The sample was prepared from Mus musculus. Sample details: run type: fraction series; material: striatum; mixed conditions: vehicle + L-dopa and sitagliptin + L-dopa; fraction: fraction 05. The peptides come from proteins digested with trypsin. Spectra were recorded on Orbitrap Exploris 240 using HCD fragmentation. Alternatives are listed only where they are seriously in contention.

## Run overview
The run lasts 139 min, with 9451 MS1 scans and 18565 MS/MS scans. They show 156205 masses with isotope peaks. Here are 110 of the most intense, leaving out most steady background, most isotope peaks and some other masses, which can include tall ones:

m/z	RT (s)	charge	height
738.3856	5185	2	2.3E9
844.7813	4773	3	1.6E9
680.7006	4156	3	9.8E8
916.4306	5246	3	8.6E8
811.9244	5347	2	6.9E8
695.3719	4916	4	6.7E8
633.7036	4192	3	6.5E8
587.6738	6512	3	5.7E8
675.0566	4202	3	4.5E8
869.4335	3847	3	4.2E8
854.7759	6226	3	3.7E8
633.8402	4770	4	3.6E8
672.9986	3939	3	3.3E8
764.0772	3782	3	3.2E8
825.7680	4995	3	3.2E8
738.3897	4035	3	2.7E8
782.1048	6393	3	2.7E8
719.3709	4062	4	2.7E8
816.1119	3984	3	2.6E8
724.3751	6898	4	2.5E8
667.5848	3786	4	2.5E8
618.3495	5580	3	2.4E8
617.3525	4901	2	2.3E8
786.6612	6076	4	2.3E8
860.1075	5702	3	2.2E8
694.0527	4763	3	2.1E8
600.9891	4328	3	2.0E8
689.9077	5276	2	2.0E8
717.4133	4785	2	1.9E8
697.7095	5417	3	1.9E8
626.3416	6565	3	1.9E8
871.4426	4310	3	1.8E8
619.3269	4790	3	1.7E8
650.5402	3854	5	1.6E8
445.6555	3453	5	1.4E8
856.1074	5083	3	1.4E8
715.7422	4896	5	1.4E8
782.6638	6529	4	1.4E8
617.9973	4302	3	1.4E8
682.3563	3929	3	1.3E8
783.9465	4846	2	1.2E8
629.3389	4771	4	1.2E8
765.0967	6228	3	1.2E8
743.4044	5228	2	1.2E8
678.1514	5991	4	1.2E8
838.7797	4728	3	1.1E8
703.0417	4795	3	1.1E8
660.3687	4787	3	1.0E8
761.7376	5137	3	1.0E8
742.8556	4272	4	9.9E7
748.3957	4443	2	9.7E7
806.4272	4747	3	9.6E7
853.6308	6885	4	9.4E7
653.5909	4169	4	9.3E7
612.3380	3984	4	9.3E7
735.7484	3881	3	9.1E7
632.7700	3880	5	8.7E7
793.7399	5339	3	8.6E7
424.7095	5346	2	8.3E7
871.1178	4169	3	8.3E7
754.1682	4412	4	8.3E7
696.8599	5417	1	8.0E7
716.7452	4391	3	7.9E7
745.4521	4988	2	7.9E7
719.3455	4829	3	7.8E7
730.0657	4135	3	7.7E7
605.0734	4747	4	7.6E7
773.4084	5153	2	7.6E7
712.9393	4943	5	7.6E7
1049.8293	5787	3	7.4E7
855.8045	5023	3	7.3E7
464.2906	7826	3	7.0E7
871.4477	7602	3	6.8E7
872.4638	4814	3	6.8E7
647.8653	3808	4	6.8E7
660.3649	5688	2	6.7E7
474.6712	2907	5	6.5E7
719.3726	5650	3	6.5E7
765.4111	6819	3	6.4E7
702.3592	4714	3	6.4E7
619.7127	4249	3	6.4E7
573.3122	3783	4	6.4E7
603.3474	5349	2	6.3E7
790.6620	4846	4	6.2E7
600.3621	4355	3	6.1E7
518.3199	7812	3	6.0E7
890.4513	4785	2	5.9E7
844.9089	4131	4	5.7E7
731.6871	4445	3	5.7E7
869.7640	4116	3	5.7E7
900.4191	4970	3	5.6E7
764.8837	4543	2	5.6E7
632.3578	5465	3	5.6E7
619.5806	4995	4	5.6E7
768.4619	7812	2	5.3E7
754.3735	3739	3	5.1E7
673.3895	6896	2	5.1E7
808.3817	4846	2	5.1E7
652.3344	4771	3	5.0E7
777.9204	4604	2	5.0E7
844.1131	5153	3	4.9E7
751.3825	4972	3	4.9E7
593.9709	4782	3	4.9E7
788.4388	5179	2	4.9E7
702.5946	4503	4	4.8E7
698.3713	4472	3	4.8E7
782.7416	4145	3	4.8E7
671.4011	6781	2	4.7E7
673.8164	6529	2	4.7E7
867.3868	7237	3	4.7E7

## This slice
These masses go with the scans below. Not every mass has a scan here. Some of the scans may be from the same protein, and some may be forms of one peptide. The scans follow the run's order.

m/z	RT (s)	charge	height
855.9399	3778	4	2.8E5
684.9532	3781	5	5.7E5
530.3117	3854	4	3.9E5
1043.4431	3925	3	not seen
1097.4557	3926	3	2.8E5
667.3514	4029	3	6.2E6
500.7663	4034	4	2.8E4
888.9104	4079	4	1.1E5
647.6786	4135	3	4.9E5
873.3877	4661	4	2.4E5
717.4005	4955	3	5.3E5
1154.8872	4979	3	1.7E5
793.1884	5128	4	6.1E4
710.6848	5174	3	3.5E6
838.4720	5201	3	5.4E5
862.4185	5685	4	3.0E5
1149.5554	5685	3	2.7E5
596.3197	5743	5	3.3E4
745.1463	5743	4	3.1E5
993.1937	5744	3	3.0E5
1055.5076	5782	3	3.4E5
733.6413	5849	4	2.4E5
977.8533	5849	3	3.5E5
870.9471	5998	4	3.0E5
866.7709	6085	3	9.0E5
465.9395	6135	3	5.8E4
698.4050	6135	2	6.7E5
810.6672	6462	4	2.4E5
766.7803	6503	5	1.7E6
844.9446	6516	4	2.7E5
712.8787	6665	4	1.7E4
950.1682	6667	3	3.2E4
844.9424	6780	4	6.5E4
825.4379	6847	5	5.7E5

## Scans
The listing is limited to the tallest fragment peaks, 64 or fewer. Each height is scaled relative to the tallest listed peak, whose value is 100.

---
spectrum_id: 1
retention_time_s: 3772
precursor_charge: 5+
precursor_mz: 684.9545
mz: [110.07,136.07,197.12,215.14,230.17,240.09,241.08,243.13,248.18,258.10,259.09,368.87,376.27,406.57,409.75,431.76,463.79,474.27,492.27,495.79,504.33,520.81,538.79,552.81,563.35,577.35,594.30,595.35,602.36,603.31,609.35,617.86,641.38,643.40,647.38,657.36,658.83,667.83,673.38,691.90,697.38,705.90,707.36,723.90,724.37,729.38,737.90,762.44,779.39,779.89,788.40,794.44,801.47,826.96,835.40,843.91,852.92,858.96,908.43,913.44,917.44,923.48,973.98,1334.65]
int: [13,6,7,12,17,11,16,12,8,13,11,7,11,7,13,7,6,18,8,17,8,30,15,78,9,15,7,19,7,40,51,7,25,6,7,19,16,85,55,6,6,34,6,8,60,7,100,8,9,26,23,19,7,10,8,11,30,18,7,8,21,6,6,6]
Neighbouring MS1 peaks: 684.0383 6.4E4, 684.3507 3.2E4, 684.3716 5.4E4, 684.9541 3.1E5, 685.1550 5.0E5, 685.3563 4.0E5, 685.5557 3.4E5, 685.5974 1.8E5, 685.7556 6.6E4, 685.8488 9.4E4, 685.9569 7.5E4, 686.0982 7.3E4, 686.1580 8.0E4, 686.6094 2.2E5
Assignments: y1 +K[TMT6plex] (376.27) | y2 +Q (504.33) | y5++ +SAR (409.75) | y6++ +E (474.27) | y7++ +E (538.79) | y8++ +E (603.31) | y9 +E (1334.65) | y9++ (667.83) | y10++ +L (724.37) | y11++ +Q (788.40) | y12++ +E (852.92) | y13++ +E (917.44) | y14++ +L (973.98) | b3++ +[TMT6plex]-K[TMT6plex]M[Oxidation]Q (431.76) | b4++ +Q (495.79) | b5++ +N (552.81) | b6++ +I (609.35) | b7++ +Q (673.38) | b8++ +E (737.90) | b9++ +L (794.44) | b10++ +E (858.96) | b11++ +E (923.48) | y3-NH3 (643.40) | y5-NH3 (801.47) | y8-H2O++ (594.30) | y9-H2O++ (658.83) | y11-H2O++ (779.39) | y11-NH3++ (779.89) | y12-H2O++ (843.91) | y13-H2O++ (908.43) | b8-NH3++ (729.38) | internal-EL-CO (215.14) | internal-QE-H2O (240.09) | internal-EE-H2O (241.08) | internal-EL (243.13) | internal-QE (258.10) | internal-EE (259.09) | whole tag (230.17)
Rank 1: [TMT6plex]-K[TMT6plex]M[Oxidation]QQNIQELEEQLEEEESARQK[TMT6plex] - 99%

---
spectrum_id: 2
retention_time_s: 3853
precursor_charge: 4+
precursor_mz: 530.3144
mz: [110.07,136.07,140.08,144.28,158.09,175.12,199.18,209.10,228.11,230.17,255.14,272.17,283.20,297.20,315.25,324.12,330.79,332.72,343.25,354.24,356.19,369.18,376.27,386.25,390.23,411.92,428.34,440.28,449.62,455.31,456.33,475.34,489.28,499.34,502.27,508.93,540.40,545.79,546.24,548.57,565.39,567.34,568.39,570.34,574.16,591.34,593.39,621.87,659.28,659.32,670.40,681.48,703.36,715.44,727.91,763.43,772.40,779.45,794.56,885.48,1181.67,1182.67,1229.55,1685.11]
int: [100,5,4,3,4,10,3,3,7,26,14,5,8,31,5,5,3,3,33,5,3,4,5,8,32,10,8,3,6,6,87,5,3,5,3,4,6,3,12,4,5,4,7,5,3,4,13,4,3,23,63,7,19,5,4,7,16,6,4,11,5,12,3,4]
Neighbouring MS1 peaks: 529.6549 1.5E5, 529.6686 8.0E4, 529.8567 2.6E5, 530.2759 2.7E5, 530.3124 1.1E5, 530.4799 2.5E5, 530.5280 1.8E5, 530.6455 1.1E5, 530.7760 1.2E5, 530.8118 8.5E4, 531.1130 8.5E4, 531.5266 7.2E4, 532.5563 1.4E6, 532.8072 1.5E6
Assignments: y1 +R (175.12) | y2 +P (272.17) | y4 +C[Carbamidomethyl]N (546.24) | y5 +L (659.32) | y6 +L (772.40) | y7 +L (885.48) | y8++ +K[TMT6plex] (621.87) | y9++ +P (670.40) | y10++ +D (727.91) | y11++ +A (763.43) | b1 +[TMT6plex]-L (343.25) | b2 +I (456.33) | b3 +H (593.39) | b3++ (297.20) | b4++ +A (332.72) | b5 +D (779.45) | b5++ (390.23) | b7+++ +PK[TMT6plex] (411.92) | b8+++ +L (449.62) | y1-NH3 (158.09) | y2-NH3 (255.14) | y3-NH3 (369.18) | a1 (315.25) | a2 (428.34) | a3 (565.39) | internal-HA (209.10) | internal-HAD (324.12) | internal-PK[TMT6plex] (455.31) | internal-PK[TMT6plex]L (568.39) | internal-DPK[TMT6plex] (570.34) | internal-PK[TMT6plex]LL (681.48) | internal-PK[TMT6plex]LLL (794.56) | imm H (110.07) | whole tag (230.17)
Rank 1: [TMT6plex]-LIHADPK[TMT6plex]LLLC[Carbamidomethyl]NPR - 99%

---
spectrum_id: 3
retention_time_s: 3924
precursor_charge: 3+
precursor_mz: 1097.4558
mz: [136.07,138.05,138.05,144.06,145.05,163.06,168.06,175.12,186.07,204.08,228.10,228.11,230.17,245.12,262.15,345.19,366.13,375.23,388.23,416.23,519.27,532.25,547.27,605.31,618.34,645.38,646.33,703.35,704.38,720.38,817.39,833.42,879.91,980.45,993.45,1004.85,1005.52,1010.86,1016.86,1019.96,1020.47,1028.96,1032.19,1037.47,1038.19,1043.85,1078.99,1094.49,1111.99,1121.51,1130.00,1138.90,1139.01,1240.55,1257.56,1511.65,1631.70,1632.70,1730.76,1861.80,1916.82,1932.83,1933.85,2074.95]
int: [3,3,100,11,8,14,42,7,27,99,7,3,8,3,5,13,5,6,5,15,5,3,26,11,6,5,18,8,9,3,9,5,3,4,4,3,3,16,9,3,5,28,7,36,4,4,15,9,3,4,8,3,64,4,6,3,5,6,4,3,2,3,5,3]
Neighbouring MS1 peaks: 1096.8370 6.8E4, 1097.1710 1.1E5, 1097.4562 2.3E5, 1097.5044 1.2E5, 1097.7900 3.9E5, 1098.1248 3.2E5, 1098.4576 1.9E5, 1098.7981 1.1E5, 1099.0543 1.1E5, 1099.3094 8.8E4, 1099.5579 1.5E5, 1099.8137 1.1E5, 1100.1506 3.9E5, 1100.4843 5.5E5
Assignments: y1 +R (175.12) | y2 +S (262.15) | y3 +L (375.23) | y5 +TE (605.31) | y6 +V (704.38) | y7 +E (833.42) | y8 +C[Carbamidomethyl] (993.45) | y9 +T (1094.49) | y10 +Y (1257.56) | b1 +[TMT6plex]-D (345.19) | b2 +A (416.23) | b3 +M (547.27) | b4 +V (646.33) | b5 +G (703.35) | b6 +N (817.39) | b7 +Y (980.45) | y2-NH3 (245.12) | a2 (388.23) | a3 (519.27) | a4 (618.34) | HexNAc fragment oxonium (138.05) | HexNAc fragment oxonium (144.06) | HexNAc-2H2O oxonium (168.06) | HexNAc-H2O oxonium (186.07) | HexNAc oxonium (204.08) | HexHexNAc oxonium (366.13) | Y0++ (1037.47) | Y1++ (1139.01) | imm Y (136.07) | whole tag (230.17)
Rank 1: [TMT6plex]-DAMVGNYTC[Carbamidomethyl]EVTELSR, glycosylated (about 1216 Da of glycan, composition uncertain) - 90%

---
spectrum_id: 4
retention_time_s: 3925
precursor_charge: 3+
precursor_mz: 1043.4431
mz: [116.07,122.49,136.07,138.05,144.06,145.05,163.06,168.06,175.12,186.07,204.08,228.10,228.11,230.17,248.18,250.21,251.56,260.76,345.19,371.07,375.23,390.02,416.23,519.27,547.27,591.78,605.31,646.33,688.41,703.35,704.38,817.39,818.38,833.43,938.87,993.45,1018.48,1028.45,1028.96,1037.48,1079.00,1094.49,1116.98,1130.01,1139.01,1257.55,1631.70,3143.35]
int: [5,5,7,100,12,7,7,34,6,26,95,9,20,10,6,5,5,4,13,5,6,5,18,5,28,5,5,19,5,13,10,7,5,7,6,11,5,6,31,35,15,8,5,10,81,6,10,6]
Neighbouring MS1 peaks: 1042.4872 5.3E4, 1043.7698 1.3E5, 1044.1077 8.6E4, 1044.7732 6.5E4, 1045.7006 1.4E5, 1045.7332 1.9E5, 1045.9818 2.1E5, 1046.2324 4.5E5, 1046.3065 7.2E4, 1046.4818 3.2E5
Assignments: y1 +R (175.12) | y3 +LS (375.23) | y5 +TE (605.31) | y6 +V (704.38) | y7 +E (833.43) | y8 +C[Carbamidomethyl] (993.45) | y9 +T (1094.49) | b1 +[TMT6plex]-D (345.19) | b2 +A (416.23) | b3 +M (547.27) | b4 +V (646.33) | b5 +G (703.35) | b6 +N (817.39) | a3 (519.27) | HexNAc fragment oxonium (138.05) | HexNAc fragment oxonium (144.06) | HexNAc-2H2O oxonium (168.06) | HexNAc-H2O oxonium (186.07) | HexNAc oxonium (204.08) | Y0++ (1037.48) | Y1++ (1139.01) | imm Y (136.07) | whole tag (230.17)
Rank 1: [TMT6plex]-DAMVGNYTC[Carbamidomethyl]EVTELSR carrying about 1054 Da of N-glycan of unsettled composition - 90%

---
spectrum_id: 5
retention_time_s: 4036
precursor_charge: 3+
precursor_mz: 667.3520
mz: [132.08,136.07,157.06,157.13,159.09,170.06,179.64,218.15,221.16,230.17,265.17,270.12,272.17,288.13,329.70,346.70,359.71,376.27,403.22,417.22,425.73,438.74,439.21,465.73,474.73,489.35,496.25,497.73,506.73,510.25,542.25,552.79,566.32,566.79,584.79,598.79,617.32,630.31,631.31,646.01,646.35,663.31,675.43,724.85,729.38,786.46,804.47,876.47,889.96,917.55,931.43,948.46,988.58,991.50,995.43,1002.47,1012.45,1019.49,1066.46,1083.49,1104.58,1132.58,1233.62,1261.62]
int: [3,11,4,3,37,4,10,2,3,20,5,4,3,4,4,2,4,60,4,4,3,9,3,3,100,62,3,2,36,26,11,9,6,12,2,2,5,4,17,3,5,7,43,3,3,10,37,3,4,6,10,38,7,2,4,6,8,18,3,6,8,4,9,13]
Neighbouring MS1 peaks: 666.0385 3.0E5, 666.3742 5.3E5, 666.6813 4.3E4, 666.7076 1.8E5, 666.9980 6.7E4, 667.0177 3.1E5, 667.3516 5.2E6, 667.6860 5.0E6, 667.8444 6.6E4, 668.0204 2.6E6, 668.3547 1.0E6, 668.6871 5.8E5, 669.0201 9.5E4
Assignments: y1 +K[TMT6plex] (376.27) | y2 +L (489.35) | y3 +W (675.43) | y4 +E (804.47) | y5 +I (917.55) | y6 +A (988.58) | b6 (1012.45) | b6++ (506.73) | b7 +A (1083.49) | b7++ (542.25) | b8++ +I (598.79) | b9++ +E (663.31) | y3-NH3++ (329.70) | y4-H2O (786.46) | b3-NH3 (630.31) | b6-CH4SO (948.46) | b6-NH3 (995.43) | b6-H2O++ (497.73) | b7-CH4SO (1019.49) | b7-NH3 (1066.46) | b8-CH4SO (1132.58) | b9-CH4SO (1261.62) | prec-CH4SO+++ (646.01) | imm Y (136.07) | imm W (159.09) | whole tag (230.17) | prec-CH4SO+++ M+1 (646.35)
Rank 1: [TMT6plex]-RM[Oxidation]NYSDAIEWLK[TMT6plex] - 99%

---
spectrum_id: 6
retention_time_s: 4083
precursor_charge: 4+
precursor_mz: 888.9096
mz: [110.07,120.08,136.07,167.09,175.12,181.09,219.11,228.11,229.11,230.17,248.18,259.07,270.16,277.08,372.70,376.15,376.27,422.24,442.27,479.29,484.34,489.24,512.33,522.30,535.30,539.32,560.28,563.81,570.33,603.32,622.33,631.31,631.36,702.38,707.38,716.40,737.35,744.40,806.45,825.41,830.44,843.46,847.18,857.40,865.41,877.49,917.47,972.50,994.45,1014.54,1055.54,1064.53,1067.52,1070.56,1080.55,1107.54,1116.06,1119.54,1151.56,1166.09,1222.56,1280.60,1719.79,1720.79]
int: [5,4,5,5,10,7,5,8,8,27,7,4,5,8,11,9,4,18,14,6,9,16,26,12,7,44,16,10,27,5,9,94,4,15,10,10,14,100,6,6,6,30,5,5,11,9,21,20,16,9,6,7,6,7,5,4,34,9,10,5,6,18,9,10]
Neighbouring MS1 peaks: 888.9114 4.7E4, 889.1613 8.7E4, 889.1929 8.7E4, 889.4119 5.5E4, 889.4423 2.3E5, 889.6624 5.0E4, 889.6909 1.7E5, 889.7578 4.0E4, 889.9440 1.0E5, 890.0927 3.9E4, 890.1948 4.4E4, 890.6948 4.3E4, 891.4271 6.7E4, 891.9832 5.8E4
Assignments: y1 +R (175.12) | y5 (570.33) | y6 +H (707.38) | y7 +V (806.45) | y8 +A (877.49) | y9 +H (1014.54) | b3 +[TMT6plex]-GTF (535.30) | b4 +S (622.33) | b5 +D (737.35) | b6 +Q (865.41) | b7 +E (994.45) | b8 +L (1107.54) | b9 +D (1222.56) | imm H (110.07) | imm F (120.08) | whole tag (230.17)
Rank 1: [TMT6plex]-GTFSDQELDAQSLDDEDDSLQHAVHPALNR - 90%

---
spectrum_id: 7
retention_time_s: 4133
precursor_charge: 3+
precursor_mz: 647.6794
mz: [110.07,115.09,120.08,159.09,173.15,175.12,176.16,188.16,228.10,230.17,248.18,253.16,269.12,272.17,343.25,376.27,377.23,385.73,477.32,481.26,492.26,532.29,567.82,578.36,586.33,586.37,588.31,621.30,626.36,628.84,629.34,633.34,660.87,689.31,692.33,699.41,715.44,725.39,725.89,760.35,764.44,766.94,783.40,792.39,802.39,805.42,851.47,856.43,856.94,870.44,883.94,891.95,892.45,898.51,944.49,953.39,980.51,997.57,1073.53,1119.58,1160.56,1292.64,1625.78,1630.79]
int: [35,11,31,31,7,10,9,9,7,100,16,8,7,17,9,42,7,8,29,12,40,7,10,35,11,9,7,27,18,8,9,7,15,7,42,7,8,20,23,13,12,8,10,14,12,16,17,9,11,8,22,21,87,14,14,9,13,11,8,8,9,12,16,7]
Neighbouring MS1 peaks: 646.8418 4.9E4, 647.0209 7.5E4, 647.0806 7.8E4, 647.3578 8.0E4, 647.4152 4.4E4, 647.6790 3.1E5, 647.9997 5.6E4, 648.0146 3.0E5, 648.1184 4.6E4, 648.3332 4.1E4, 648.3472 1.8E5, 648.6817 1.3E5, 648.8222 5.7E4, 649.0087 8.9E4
Assignments: y1 +K[TMT6plex] (376.27) | y2 +T (477.32) | y3 +T (578.36) | y4 +W (764.44) | y5 +S (851.47) | y6 +E (980.51) | y9++ +ALR (660.87) | y10++ +E (725.39) | b1 +[TMT6plex]-F (377.23) | b2 +D (492.26) | b3 +E (621.30) | b4 +A (692.33) | b5 +L (805.42) | b6++ +R (481.26) | y7-NH3 (1119.58) | b6-NH3 (944.49) | b7-NH3 (1073.53) | b8-NH3 (1160.56) | imm F (120.08) | imm W (159.09) | whole tag (230.17) | y10++ M+1 (725.89)
Rank 1: [TMT6plex]-FDEALRESWTTK[TMT6plex] - 99%

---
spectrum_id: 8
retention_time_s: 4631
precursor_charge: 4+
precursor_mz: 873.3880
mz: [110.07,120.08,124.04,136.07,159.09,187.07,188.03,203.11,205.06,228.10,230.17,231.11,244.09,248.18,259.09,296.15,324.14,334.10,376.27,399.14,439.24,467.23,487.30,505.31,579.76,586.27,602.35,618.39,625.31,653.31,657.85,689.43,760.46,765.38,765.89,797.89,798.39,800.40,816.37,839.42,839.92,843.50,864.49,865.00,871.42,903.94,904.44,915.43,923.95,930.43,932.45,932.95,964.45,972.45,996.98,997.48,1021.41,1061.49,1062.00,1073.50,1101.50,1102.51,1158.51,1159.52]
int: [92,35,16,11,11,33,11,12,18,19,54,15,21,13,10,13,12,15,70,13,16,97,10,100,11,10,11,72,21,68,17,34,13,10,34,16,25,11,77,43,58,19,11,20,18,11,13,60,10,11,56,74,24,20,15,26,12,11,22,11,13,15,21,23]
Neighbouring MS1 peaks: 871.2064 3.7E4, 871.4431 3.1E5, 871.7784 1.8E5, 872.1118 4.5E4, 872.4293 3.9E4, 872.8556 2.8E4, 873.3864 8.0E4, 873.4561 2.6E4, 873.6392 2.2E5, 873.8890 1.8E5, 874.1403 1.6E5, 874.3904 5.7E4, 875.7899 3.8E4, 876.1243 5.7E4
Assignments: no assignments
Rank 1: no confident match

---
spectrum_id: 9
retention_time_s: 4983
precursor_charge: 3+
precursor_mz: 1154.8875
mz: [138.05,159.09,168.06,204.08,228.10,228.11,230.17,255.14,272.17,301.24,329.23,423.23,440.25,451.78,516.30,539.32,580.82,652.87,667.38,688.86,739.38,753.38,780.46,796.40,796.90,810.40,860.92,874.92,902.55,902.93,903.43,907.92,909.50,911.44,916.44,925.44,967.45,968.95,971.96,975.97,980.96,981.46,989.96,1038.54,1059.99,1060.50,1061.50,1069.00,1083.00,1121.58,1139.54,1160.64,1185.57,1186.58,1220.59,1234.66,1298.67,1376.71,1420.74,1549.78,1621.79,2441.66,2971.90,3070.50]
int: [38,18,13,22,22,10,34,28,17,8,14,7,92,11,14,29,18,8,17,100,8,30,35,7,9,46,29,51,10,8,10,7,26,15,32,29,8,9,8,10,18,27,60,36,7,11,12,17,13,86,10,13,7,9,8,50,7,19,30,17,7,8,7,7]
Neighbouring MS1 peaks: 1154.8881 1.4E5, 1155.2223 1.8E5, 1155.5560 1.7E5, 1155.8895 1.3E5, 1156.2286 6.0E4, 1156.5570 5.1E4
Assignments: y2 +PR (272.17) | y4 +PA (440.25) | y5 +V (539.32) | y6 +Q (667.38) | y7 +I (780.46) | y8 +E (909.50) | y9 +E (1038.54) | y10 +M[Oxidation] (1185.57) | b1 +[TMT6plex]-V (329.23) | b4 +SK[TMT6plex]E (902.55) | b4++ (451.78) | b5++ +E (516.30) | b6 +E (1160.64) | b6++ (580.82) | b8 +TD (1376.71) | b8++ (688.86) | b9++ +E (753.38) | b10++ +N (810.40) | b11++ +E (874.92) | b12++ +T (925.44) | b13++ +E (989.96) | b14++ +W (1083.00) | b15++ +L (1139.54) | y2-NH3 (255.14) | y4-NH3 (423.23) | y10-CH4SO (1121.58) | y11-CH4SO (1234.66) | y12-CH4SO (1420.74) | y13-CH4SO (1549.78) | b12-H2O++ (916.44) | b13-H2O++ (980.96) | b13-NH3++ (981.46) | a1 (301.24) | imm W (159.09) | whole tag (230.17) | y10 M+1 (1186.58)
Rank 1: [TMT6plex]-VSK[TMT6plex]EEETDENETEWLM[Oxidation]EEIQVPAPR - 99%

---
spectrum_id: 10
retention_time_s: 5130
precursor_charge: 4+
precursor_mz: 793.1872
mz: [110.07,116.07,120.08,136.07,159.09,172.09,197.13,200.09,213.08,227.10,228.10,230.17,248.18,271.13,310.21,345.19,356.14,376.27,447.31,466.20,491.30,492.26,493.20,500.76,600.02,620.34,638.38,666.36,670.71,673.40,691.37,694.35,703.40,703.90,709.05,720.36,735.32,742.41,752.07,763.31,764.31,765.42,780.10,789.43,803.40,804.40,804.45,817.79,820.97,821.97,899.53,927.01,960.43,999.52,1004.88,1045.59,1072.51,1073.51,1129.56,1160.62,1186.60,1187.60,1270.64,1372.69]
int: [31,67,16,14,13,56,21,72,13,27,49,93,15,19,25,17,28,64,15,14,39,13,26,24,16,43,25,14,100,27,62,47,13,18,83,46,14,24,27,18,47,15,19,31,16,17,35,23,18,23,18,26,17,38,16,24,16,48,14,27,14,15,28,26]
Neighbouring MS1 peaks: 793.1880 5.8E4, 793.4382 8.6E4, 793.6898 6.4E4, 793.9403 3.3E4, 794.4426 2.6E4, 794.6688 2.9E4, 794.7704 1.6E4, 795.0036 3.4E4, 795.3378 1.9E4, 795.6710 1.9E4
Assignments: y1 +K[TMT6plex] (376.27) | y2 +D (491.30) | y3 +E (620.34) | y4 +A (691.37) | y5 +L (804.45) | y7 +QI (1045.59) | y8 +D (1160.62) | y10 +PN[Deamidated] (1372.69) | b1 +[TMT6plex]-D (345.19) | b2 +F (492.26) | b4 +LD (720.36) | b9++ (899.53) | b9+++ (600.02) | b11+++ +PN[Deamidated] (670.71) | b12+++ +D (709.05) | b14+++ +QI (789.43) | imm F (120.08) | imm Y (136.07) | whole tag (230.17)
Rank 1: [TMT6plex]-DFLDK[TMT6plex]YSLK[TMT6plex]PN[Deamidated]DQILAEDK[TMT6plex] - 90%

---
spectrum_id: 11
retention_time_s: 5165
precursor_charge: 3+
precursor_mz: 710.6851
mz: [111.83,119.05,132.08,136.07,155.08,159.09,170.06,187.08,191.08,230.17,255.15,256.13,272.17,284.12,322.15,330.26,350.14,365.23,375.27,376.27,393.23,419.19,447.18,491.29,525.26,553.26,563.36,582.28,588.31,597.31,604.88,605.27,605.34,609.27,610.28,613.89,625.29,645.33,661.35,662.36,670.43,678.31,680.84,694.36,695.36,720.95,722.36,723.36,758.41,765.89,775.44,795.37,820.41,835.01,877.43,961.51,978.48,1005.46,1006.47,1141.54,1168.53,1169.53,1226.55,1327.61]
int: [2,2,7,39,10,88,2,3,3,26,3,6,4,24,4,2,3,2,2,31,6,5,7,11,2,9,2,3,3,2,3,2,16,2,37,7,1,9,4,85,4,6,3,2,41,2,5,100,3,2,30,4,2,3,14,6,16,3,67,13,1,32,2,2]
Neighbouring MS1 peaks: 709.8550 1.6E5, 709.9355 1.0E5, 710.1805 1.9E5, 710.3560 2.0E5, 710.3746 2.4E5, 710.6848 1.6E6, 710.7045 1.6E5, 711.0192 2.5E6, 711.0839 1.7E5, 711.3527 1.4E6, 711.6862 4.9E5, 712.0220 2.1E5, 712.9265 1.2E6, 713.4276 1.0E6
Assignments: y1 +K[TMT6plex] (376.27) | y2 +D (491.29) | y3 +N (605.34) | y4 +G (662.36) | y5 +L (775.44) | y6 +W (961.51) | b1 +[TMT6plex]-Y (393.23) | b2 +C[Carbamidomethyl] (553.26) | b3 +G (610.28) | b4 +L (723.36) | b5 +P (820.41) | b6 +G (877.43) | b7 +E (1006.47) | b8 +Y (1169.53) | y3-NH3 (588.31) | y4-NH3 (645.33) | y5-NH3 (758.41) | a1 (365.23) | a2 (525.26) | a3 (582.28) | a4 (695.36) | a7 (978.48) | a8 (1141.54) | internal-PG (155.08) | internal-PGE (284.12) | internal-YW-CO (322.15) | internal-YW (350.14) | internal-PGEY (447.18) | imm Y (136.07) | imm W (159.09) | whole tag (230.17)
Rank 1: [TMT6plex]-YC[Carbamidomethyl]GLPGEYWLGNDK[TMT6plex] - 99%

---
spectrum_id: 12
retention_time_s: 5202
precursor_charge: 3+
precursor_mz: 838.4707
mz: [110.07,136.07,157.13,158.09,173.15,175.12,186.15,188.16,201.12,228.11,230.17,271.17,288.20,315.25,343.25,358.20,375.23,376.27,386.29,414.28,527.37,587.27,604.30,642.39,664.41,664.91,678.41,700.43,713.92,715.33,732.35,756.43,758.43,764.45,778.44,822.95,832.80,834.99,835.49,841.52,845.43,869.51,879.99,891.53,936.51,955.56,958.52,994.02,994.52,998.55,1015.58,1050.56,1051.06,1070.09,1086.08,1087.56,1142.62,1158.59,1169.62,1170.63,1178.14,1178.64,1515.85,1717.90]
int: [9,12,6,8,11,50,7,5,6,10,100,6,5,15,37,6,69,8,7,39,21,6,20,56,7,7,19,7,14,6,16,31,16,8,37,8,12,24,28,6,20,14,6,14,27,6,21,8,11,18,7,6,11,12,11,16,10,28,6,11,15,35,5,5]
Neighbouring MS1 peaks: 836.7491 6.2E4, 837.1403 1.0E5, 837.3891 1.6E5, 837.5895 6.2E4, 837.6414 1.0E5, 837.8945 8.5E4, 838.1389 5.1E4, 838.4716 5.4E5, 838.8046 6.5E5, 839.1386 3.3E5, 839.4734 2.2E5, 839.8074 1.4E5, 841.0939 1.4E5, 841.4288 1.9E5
Assignments: y1 +R (175.12) | y2 +L (288.20) | y3 +S (375.23) | y6 +GGD (604.30) | y7 +Q (732.35) | y8 +L (845.43) | y9 +L (958.52) | y10 +E (1087.56) | y11 +A (1158.59) | y12 +K[TMT6plex] (1515.85) | y12++ (758.43) | y13++ +E (822.95) | y15++ +NL (936.51) | y16++ +D (994.02) | y17++ +I (1050.56) | y18++ +A (1086.08) | b1 +[TMT6plex]-L (343.25) | b2 +A (414.28) | b3 +I (527.37) | b4 +D (642.39) | b5 +N (756.43) | b6 +L (869.51) | b7 +E (998.55) | b8++ +K[TMT6plex] (678.41) | b9++ +A (713.92) | b10++ +E (778.44) | b11++ +L (834.99) | b12++ +L (891.53) | b13++ +Q (955.56) | b16++ +GGD (1070.09) | y1-NH3 (158.09) | y2-NH3 (271.17) | y3-NH3 (358.20) | y6-NH3 (587.27) | y7-NH3 (715.33) | a1 (315.25) | a2 (386.29) | a6 (841.52) | prec-NH3+++ (832.80) | internal-SL (201.12) | whole tag (230.17) | b11++ M+1 (835.49) | y16++ M+1 (994.52) | y17++ M+1 (1051.06)
Rank 1: [TMT6plex]-LAIDNLEK[TMT6plex]AELLQGGDSLR - 99%

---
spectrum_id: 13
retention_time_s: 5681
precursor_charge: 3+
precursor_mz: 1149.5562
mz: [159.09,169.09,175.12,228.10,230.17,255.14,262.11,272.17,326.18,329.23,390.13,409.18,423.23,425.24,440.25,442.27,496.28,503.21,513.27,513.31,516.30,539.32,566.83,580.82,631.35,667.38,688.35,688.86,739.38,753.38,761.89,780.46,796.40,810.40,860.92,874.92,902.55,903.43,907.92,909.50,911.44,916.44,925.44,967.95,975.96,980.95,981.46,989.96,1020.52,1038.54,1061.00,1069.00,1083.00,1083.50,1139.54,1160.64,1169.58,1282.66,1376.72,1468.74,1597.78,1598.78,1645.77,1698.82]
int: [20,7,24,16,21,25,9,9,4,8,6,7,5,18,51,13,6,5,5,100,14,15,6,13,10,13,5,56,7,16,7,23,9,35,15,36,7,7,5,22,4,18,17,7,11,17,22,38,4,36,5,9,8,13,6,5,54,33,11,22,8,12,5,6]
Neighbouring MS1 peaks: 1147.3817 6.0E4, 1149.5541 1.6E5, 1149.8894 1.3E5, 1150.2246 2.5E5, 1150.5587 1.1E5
Relative to scan 9, this peptide measures about 15.99 Da lighter. Recurring here: that scan's b15++, y2, y4, y5, y6, y7, y8 and y9. Shifted by that mass: that scan's y10 to 1169.58.
Assignments: y1 +R (175.12) | y2 +P (272.17) | y4 +PA (440.25) | y5 +V (539.32) | y6 +Q (667.38) | y7 +I (780.46) | y8 +E (909.50) | y9 +E (1038.54) | y10 +M (1169.58) | y11 +L (1282.66) | y12 +W (1468.74) | y13 +E (1597.78) | y14 +T (1698.82) | b1 +[TMT6plex]-V (329.23) | b4 +SK[TMT6plex]E (902.55) | b5++ +E (516.30) | b6 +E (1160.64) | b6++ (580.82) | b7++ +T (631.35) | b8 +D (1376.72) | b8++ (688.86) | b9++ +E (753.38) | b10++ +N (810.40) | b11++ +E (874.92) | b12++ +T (925.44) | b13++ +E (989.96) | b14++ +W (1083.00) | b15++ +L (1139.54) | y2-NH3 (255.14) | y3-NH3 (326.18) | y4-NH3 (423.23) | y9-H2O (1020.52) | b12-H2O++ (916.44) | b13-H2O++ (980.95) | b13-NH3++ (981.46) | internal-PA (169.09) | internal-MEE (390.13) | internal-LMEE (503.21) | imm W (159.09) | whole tag (230.17) | b14++ M+1 (1083.50) | y13 M+1 (1598.78)
Rank 1: [TMT6plex]-VSK[TMT6plex]EEETDENETEWLMEEIQVPAPR - 99%

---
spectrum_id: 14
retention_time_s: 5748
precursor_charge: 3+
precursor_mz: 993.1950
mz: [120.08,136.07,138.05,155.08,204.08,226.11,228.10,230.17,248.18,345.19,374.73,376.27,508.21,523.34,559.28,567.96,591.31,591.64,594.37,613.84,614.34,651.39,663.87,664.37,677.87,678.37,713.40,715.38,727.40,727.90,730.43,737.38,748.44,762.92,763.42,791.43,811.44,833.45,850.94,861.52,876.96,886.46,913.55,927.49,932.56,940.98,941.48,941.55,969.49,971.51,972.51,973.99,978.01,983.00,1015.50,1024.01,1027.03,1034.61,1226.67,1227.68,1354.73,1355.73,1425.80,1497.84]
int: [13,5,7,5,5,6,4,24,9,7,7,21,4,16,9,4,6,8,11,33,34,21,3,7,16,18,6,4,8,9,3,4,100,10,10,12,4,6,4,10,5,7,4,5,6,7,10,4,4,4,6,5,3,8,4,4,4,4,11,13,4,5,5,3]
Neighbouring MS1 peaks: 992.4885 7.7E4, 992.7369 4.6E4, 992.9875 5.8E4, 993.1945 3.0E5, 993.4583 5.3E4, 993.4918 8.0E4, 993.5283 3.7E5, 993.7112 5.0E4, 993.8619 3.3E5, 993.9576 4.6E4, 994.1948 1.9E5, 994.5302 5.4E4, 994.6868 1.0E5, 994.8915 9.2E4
Assignments: y1 +K[TMT6plex] (376.27) | y2 +F (523.34) | y3 +A (594.37) | y4 +G (651.39) | y5 +P (748.44) | y5++ (374.73) | y6 +L (861.52) | y7 +A (932.56) | b1 +[TMT6plex]-D (345.19) | b3 +VD (559.28) | b4 +R (715.38) | b6 +II (941.55) | b9 +GLD (1226.67) | b9++ (613.84) | b10 +Q (1354.73) | b10++ (677.87) | b11++ +V (727.40) | b12++ +A (762.92) | b13++ +G (791.43) | b5-NH3 (811.44) | a6 (913.55) | internal-PG (155.08) | internal-PGA (226.11) | imm F (120.08) | whole tag (230.17) | b9++ M+1 (614.34) | b10++ M+1 (678.37) | b11++ M+1 (727.90) | b12++ M+1 (763.42) | b9 M+1 (1227.68) | b10 M+1 (1355.73)
Rank 1: [TMT6plex]-DVDRIIGLDQVAGM[Oxidation]SETALPGAFK[TMT6plex] - 99%

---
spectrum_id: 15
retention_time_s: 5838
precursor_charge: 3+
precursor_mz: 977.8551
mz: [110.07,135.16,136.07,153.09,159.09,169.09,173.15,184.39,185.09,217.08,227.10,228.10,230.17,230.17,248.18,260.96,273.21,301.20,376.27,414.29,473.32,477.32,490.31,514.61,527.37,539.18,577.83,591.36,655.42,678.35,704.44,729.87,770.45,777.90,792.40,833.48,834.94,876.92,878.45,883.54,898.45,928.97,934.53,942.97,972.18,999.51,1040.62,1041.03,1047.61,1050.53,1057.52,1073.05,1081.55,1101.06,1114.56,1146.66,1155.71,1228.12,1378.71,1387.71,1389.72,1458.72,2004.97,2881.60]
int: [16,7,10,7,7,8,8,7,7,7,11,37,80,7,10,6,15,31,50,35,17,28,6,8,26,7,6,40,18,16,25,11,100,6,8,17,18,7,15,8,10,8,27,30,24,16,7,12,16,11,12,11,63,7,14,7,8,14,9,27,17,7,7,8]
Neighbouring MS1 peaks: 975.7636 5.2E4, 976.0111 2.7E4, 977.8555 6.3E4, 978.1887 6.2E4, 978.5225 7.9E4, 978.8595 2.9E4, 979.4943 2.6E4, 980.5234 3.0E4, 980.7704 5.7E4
Assignments: y1 +K[TMT6plex] (376.27) | y2 +T (477.32) | y3 +N (591.36) | y4 +L (704.44) | y5 +E (833.48) | y6 +T (934.53) | y7 +L (1047.61) | y17++ (1081.55) | b1 +[TMT6plex]-A (301.20) | b2 +L (414.29) | b3 +I (527.37) | b4 +Q (655.42) | b5 +D (770.45) | b6 +I (883.54) | b8++ +RD (577.83) | b11 +C[Carbamidomethyl]SG (1458.72) | b11++ (729.87) | b13++ +PL (834.94) | b14++ +S (878.45) | b15++ +E (942.97) | b16++ +L (999.51) | b18++ +TE (1114.56) | b20++ +LN (1228.12) | y17-NH3++ (1073.05) | b17-H2O++ (1041.03) | a1 (273.21) | prec-NH3+++ (972.18) | internal-SE (217.08) | whole tag (230.17)
Rank 1: [TMT6plex]-ALIQDIRDC[Carbamidomethyl]SGPLSELTELNTK[TMT6plex] - 99%

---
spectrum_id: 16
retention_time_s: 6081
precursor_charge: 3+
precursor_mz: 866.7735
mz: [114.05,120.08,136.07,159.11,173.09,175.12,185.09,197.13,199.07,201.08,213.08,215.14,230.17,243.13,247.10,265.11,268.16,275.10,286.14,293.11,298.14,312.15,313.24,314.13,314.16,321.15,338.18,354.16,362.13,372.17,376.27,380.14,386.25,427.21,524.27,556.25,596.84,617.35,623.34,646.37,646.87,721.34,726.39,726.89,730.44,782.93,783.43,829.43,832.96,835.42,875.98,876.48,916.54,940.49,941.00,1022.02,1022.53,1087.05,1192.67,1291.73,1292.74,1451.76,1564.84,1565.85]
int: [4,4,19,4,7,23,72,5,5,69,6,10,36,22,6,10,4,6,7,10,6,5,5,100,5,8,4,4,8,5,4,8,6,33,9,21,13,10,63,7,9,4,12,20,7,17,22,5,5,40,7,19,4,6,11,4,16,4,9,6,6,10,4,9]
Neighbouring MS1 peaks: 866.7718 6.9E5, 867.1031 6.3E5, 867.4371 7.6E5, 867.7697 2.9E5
Assignments: y1 +R (175.12) | y2 +Y (338.18) | y4 +SV (524.27) | y5 +V (623.34) | y7 +PD (835.42) | y8 +K[TMT6plex] (1192.67) | y8++ (596.84) | y9 +V (1291.73) | y9++ (646.37) | y10 +C[Carbamidomethyl] (1451.76) | y10++ (726.39) | y11 +L (1564.84) | y11++ (782.93) | y13++ +SV (875.98) | y14++ +E (940.49) | y15++ +Y (1022.02) | b1 +[Acetyl]-A (114.05) | b2 +A (185.09) | b3 +E (314.13) | b4 +L (427.21) | b5 +E (556.25) | y2-NH3 (321.15) | y6-NH3 (721.34) | a3 (286.14) | internal-AE-CO (173.09) | internal-AE (201.08) | internal-PD (213.08) | internal-EL-CO (215.14) | internal-EL (243.13) | internal-EY-CO (265.11) | internal-EY-H2O (275.10) | internal-EY (293.11) | internal-PDV (312.15) | internal-AEL (314.16) | internal-ELE-H2O (354.16) | internal-YES-H2O (362.13) | internal-ELE (372.17) | internal-YES (380.14) | internal-C[Carbamidomethyl]VK[TMT6plex] (617.35) | internal-LC[Carbamidomethyl]VK[TMT6plex] (730.44) | imm Y (136.07) | whole tag (230.17) | y9++ M+1 (646.87) | y10++ M+1 (726.89) | y11++ M+1 (783.43) | y14++ M+1 (941.00) | y9 M+1 (1292.74)
Rank 1: [Acetyl]-AAELEYESVLC[Carbamidomethyl]VK[TMT6plex]PDVSVYR - 99%

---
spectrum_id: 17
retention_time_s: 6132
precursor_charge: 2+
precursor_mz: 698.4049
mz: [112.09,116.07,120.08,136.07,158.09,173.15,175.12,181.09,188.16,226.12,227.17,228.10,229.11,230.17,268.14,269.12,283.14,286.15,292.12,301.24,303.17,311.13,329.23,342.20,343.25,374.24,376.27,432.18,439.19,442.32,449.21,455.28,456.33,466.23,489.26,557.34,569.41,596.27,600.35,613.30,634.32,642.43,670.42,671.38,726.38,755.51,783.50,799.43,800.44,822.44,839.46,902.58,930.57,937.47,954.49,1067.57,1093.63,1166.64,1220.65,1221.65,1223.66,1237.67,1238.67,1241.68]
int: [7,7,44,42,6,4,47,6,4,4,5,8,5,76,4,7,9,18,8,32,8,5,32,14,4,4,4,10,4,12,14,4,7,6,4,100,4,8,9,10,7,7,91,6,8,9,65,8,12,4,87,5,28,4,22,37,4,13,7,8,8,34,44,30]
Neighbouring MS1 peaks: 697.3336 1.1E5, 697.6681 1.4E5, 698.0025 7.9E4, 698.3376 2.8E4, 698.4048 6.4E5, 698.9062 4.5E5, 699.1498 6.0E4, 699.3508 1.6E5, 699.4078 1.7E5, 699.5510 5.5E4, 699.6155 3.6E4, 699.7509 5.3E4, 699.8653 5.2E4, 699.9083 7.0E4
Assignments: y1 +R (175.12) | y2 +Q (303.17) | y3 +Y (466.23) | y4 +F (613.30) | y5 +I (726.38) | y6 +L (839.46) | y7 +D (954.49) | y8 +L (1067.57) | b1 +[TMT6plex]-V (329.23) | b2 +L (442.32) | b3 +D (557.34) | b4 +L (670.42) | b5 +I (783.50) | b6 +F (930.57) | b7 +Y (1093.63) | y1-NH3 (158.09) | y2-NH3 (286.15) | y3-NH3 (449.21) | y4-NH3 (596.27) | y6-NH3 (822.44) | y7-NH3 (937.47) | a1 (301.24) | a4 (642.43) | a5 (755.51) | a6 (902.58) | internal-LI (227.17) | internal-LD (229.11) | internal-FY-CO (283.14) | internal-YQ (292.12) | internal-FY (311.13) | internal-LDL (342.20) | internal-LIF (374.24) | internal-FYQ (439.19) | internal-LDLI (455.28) | internal-DLIF (489.26) | imm R-NH3 (112.09) | imm F (120.08) | imm Y (136.07) | whole tag (230.17)
Rank 1: [TMT6plex]-VLDLIFYQR - 99%

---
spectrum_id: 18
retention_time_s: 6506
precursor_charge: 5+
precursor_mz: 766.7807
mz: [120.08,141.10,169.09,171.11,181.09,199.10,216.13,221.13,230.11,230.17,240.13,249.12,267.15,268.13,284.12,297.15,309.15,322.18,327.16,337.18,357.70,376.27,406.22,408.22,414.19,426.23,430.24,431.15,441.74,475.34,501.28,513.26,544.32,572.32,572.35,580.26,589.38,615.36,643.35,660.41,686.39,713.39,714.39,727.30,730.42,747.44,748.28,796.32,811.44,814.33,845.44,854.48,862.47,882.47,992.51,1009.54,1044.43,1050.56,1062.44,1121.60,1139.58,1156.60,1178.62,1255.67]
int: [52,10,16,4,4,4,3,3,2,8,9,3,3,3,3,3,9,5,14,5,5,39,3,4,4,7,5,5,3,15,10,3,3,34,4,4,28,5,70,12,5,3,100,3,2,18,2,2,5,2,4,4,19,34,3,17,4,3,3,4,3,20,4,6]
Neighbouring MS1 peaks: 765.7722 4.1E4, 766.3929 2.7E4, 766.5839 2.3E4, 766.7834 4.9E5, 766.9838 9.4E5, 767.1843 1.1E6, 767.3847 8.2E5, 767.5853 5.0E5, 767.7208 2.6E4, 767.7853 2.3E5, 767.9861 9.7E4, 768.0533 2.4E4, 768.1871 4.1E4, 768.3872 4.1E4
Assignments: y1 +K[TMT6plex] (376.27) | y5 (811.44) | y5++ (406.22) | b2 +[TMT6plex]-EA (430.24) | b5 +GNI (714.39) | b9 (1156.60) | b9-NH3 (1139.58) | a5 (686.39) | whole tag (230.17)
Rank 1: [TMT6plex]-EAGNINQSLMTLRTC[Carbamidomethyl]MEVLRENQTYGTNK[TMT6plex] - 60%

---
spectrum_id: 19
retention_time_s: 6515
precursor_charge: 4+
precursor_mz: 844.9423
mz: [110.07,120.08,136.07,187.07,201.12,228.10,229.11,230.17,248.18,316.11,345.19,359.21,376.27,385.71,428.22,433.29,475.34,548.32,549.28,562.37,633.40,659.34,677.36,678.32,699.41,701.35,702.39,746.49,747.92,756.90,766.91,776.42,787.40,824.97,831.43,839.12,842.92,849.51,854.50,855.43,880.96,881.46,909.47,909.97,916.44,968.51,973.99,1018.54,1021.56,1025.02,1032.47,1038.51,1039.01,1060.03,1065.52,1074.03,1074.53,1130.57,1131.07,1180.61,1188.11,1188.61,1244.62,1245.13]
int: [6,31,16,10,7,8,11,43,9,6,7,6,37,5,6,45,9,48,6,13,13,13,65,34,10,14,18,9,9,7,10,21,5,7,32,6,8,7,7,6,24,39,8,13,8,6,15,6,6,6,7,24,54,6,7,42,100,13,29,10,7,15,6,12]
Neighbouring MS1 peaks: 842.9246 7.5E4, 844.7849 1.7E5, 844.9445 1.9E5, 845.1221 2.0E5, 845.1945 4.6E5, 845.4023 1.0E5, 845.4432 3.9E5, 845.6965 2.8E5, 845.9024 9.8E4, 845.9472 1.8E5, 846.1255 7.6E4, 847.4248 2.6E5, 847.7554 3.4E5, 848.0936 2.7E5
Assignments: y1 +K[TMT6plex] (376.27) | y2 +G (433.29) | y3 +N[Deamidated] (548.32) | y4 +E (677.36) | y5 +V (776.42) | y7 +EL (1018.54) | b1 +[TMT6plex]-N[Deamidated] (345.19) | b3 +GF (549.28) | b4 +E (678.32) | b9++ (702.39) | b10++ +E (766.91) | b11++ +E (831.43) | b12++ +V (880.96) | b13++ +G (909.47) | b14++ +E (973.99) | b15++ +E (1038.51) | b16++ +A (1074.03) | b17++ +I (1130.57) | b19++ +VE (1244.62) | y4-H2O (659.34) | b16-NH3++ (1065.52) | internal-GE (187.07) | internal-SL (201.12) | internal-EV (229.11) | internal-GEE (316.11) | imm F (120.08) | whole tag (230.17) | b12++ M+1 (881.46) | b13++ M+1 (909.97) | b15++ M+1 (1039.01) | b16++ M+1 (1074.53) | b17++ M+1 (1131.07) | b19++ M+1 (1245.13)
Rank 1: [TMT6plex]-N[Deamidated]GFEPASLK[TMT6plex]EEVGEEAIVELVEN[Deamidated]GK[TMT6plex] - 99%

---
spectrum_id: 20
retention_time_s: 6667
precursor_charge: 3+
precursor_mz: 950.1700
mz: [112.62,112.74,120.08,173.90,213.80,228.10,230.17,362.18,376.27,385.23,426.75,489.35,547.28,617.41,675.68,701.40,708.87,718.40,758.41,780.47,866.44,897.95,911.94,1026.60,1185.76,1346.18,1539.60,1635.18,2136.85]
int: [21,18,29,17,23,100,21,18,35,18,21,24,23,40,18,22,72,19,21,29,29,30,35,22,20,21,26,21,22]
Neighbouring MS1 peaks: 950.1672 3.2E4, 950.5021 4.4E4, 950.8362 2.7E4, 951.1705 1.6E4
Assignments: y1 +K[TMT6plex] (376.27) | y2 +L (489.35) | y3 +Q (617.41) | y4 +Y (780.47) | y6 +VF (1026.60) | b3 +[TMT6plex]-TTD (547.28) | b11++ (708.87) | b12++ +V (758.41) | b14++ +FC[Carbamidomethyl] (911.94) | imm F (120.08) | whole tag (230.17)
Rank 1: [TMT6plex]-TTDTVRLSPTDVFC[Carbamidomethyl]VFYQLK[TMT6plex] - 90%

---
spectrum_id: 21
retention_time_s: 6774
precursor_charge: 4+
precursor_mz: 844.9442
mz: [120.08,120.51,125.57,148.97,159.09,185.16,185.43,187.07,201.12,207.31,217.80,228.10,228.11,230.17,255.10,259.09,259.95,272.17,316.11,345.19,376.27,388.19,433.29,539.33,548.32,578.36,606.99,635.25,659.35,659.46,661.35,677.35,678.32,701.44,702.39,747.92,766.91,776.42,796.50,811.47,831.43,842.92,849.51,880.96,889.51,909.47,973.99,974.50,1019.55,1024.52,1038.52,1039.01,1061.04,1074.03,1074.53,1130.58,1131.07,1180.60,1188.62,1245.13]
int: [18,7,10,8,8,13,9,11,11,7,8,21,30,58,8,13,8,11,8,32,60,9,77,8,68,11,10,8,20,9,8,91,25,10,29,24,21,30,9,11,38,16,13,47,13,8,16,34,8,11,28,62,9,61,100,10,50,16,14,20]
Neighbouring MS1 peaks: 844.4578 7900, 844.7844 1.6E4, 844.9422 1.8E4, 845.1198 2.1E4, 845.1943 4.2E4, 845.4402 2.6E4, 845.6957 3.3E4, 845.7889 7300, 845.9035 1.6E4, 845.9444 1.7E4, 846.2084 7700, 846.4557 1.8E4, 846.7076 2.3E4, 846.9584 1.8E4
Same precursor as scan 19, but 4 min later. Recurring here: scan 19's b15++, b16++, b17++, y1, y2, y3, y4 and y5.
Assignments: y1 +K[TMT6plex] (376.27) | y2 +G (433.29) | y3 +N[Deamidated] (548.32) | y4 +E (677.35) | y5 +V (776.42) | y6 +L (889.51) | b1 +[TMT6plex]-N[Deamidated] (345.19) | b4 +GFE (678.32) | b9++ (702.39) | b10++ +E (766.91) | b11++ +E (831.43) | b12++ +V (880.96) | b13++ +G (909.47) | b14++ +E (973.99) | b15++ +E (1038.52) | b16++ +A (1074.03) | b17++ +I (1130.58) | y4-H2O (659.35) | internal-GE (187.07) | internal-SL (201.12) | internal-EE (259.09) | internal-GEE (316.11) | imm F (120.08) | whole tag (230.17) | b14++ M+1 (974.50) | b15++ M+1 (1039.01) | b16++ M+1 (1074.53)
Rank 1: [TMT6plex]-N[Deamidated]GFEPASLK[TMT6plex]EEVGEEAIVELVEN[Deamidated]GK[TMT6plex] - 99%

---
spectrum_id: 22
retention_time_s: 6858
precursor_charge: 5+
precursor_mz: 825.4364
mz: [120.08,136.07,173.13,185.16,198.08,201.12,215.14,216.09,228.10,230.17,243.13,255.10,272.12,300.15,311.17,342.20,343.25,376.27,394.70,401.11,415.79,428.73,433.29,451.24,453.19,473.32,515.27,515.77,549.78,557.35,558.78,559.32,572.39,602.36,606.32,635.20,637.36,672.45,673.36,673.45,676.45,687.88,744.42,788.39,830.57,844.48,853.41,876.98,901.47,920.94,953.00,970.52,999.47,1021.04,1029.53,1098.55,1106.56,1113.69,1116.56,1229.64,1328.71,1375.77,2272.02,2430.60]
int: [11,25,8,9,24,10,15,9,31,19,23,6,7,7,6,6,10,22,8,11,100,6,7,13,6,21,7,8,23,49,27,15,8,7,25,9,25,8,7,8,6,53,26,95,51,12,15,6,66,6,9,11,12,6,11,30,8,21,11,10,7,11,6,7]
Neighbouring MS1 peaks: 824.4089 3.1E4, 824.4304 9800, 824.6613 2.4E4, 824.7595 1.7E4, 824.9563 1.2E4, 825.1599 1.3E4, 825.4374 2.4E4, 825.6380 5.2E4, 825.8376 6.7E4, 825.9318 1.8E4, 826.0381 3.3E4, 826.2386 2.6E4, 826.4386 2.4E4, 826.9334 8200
Assignments: y1 +K[TMT6plex] (376.27) | y3 +PK[TMT6plex] (830.57) | y3++ (415.79) | y6 +PAD (1113.69) | y6++ (557.35) | y7++ +C[Carbamidomethyl] (637.36) | y8++ +T (687.88) | y9++ +I (744.42) | y13++ (970.52) | b1 +[TMT6plex]-I (343.25) | b3 +TD (559.32) | b4 +N (673.36) | b5 +D (788.39) | b6 +I (901.47) | b7 +Q (1029.53) | b8 +S (1116.56) | b9 +L (1229.64) | b10 +V (1328.71) | b8-H2O (1098.55) | internal-SL-CO (173.13) | internal-QS-H2O (198.08) | internal-SL (201.12) | internal-IT (215.14) | internal-QS (216.09) | internal-LE (243.13) | internal-IEG (300.15) | internal-VLE (342.20) | imm Y (136.07) | whole tag (230.17)
Rank 1: [TMT6plex]-ITDNDIQSLVLEIEGTNVSTTYITC[Carbamidomethyl]PADPK[TMT6plex]K[TMT6plex] - 99%

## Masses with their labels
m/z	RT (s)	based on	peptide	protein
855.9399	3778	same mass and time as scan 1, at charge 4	[TMT6plex]-K[TMT6plex]M[Oxidation]QQNIQELEEQLEEEESARQK[TMT6plex]	Myh9
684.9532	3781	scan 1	[TMT6plex]-K[TMT6plex]M[Oxidation]QQNIQELEEQLEEEESARQK[TMT6plex]	Myh9
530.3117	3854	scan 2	[TMT6plex]-LIHADPK[TMT6plex]LLLC[Carbamidomethyl]NPR	Nf1
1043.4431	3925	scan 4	[TMT6plex]-DAMVGNYTC[Carbamidomethyl]EVTELSR carrying about 1054 Da of N-glycan of unsettled composition	Cd47
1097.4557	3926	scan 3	[TMT6plex]-DAMVGNYTC[Carbamidomethyl]EVTELSR, glycosylated (about 1216 Da of glycan, composition uncertain)	Cd47
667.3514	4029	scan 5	[TMT6plex]-RM[Oxidation]NYSDAIEWLK[TMT6plex]	Nars1
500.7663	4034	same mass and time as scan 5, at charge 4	[TMT6plex]-RM[Oxidation]NYSDAIEWLK[TMT6plex]	Nars1
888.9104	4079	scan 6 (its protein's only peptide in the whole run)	[TMT6plex]-GTFSDQELDAQSLDDEDDSLQHAVHPALNR	Slain2 (rests on one peptide)
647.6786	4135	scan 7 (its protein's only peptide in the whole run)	[TMT6plex]-FDEALRESWTTK[TMT6plex]	Pik3cb (rests on one peptide)
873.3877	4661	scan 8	unlabelled	-
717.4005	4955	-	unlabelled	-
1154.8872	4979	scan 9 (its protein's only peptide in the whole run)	[TMT6plex]-VSK[TMT6plex]EEETDENETEWLM[Oxidation]EEIQVPAPR	Igf2r (rests on one peptide)
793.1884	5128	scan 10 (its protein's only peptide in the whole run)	[TMT6plex]-DFLDK[TMT6plex]YSLK[TMT6plex]PN[Deamidated]DQILAEDK[TMT6plex]	Adk (rests on one peptide)
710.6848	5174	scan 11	[TMT6plex]-YC[Carbamidomethyl]GLPGEYWLGNDK[TMT6plex]	Fgb
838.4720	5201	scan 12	[TMT6plex]-LAIDNLEK[TMT6plex]AELLQGGDSLR	Bnip1
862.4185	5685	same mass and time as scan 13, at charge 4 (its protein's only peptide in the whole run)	[TMT6plex]-VSK[TMT6plex]EEETDENETEWLMEEIQVPAPR	Igf2r (rests on one peptide)
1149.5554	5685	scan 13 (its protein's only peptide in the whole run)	[TMT6plex]-VSK[TMT6plex]EEETDENETEWLMEEIQVPAPR	Igf2r (rests on one peptide)
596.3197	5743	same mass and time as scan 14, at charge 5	[TMT6plex]-DVDRIIGLDQVAGM[Oxidation]SETALPGAFK[TMT6plex]	Myh9
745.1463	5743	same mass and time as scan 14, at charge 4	[TMT6plex]-DVDRIIGLDQVAGM[Oxidation]SETALPGAFK[TMT6plex]	Myh9
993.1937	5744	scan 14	[TMT6plex]-DVDRIIGLDQVAGM[Oxidation]SETALPGAFK[TMT6plex]	Myh9
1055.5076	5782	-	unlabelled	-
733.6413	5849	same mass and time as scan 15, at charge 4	[TMT6plex]-ALIQDIRDC[Carbamidomethyl]SGPLSELTELNTK[TMT6plex]	Bnip1
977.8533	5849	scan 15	[TMT6plex]-ALIQDIRDC[Carbamidomethyl]SGPLSELTELNTK[TMT6plex]	Bnip1
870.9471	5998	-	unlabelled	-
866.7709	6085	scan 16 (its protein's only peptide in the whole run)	[Acetyl]-AAELEYESVLC[Carbamidomethyl]VK[TMT6plex]PDVSVYR	Necap1 (rests on one peptide)
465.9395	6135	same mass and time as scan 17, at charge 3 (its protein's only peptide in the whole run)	[TMT6plex]-VLDLIFYQR	Arhgef11 (rests on one peptide)
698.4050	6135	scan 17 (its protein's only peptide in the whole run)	[TMT6plex]-VLDLIFYQR	Arhgef11 (rests on one peptide)
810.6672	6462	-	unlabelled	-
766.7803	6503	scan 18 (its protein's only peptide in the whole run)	[TMT6plex]-EAGNINQSLMTLRTC[Carbamidomethyl]MEVLRENQTYGTNK[TMT6plex] (uncertain)	Kif23, if the peptide is right (rests on one peptide)
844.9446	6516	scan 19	[TMT6plex]-N[Deamidated]GFEPASLK[TMT6plex]EEVGEEAIVELVEN[Deamidated]GK[TMT6plex]	Myh9
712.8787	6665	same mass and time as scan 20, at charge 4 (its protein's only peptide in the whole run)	[TMT6plex]-TTDTVRLSPTDVFC[Carbamidomethyl]VFYQLK[TMT6plex]	Psmg1 (rests on one peptide)
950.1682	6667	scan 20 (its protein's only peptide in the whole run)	[TMT6plex]-TTDTVRLSPTDVFC[Carbamidomethyl]VFYQLK[TMT6plex]	Psmg1 (rests on one peptide)
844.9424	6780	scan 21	[TMT6plex]-N[Deamidated]GFEPASLK[TMT6plex]EEVGEEAIVELVEN[Deamidated]GK[TMT6plex]	Myh9
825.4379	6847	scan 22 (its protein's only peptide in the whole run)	[TMT6plex]-ITDNDIQSLVLEIEGTNVSTTYITC[Carbamidomethyl]PADPK[TMT6plex]K[TMT6plex]	Cfap20 (rests on one peptide)

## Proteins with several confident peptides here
- Scans 1, 14, 19 and 21: 3 peptides of Myosin-9 (Myh9, Q8VDD5). These scans cover residues 39-63, 614-637 and 940-961 of its 1960 residues.
- Scans 12 and 15: 2 peptides of Vesicle transport protein SEC20 (Bnip1, Q6QD59). These scans cover residues 25-46 and 104-122 of its 228 residues.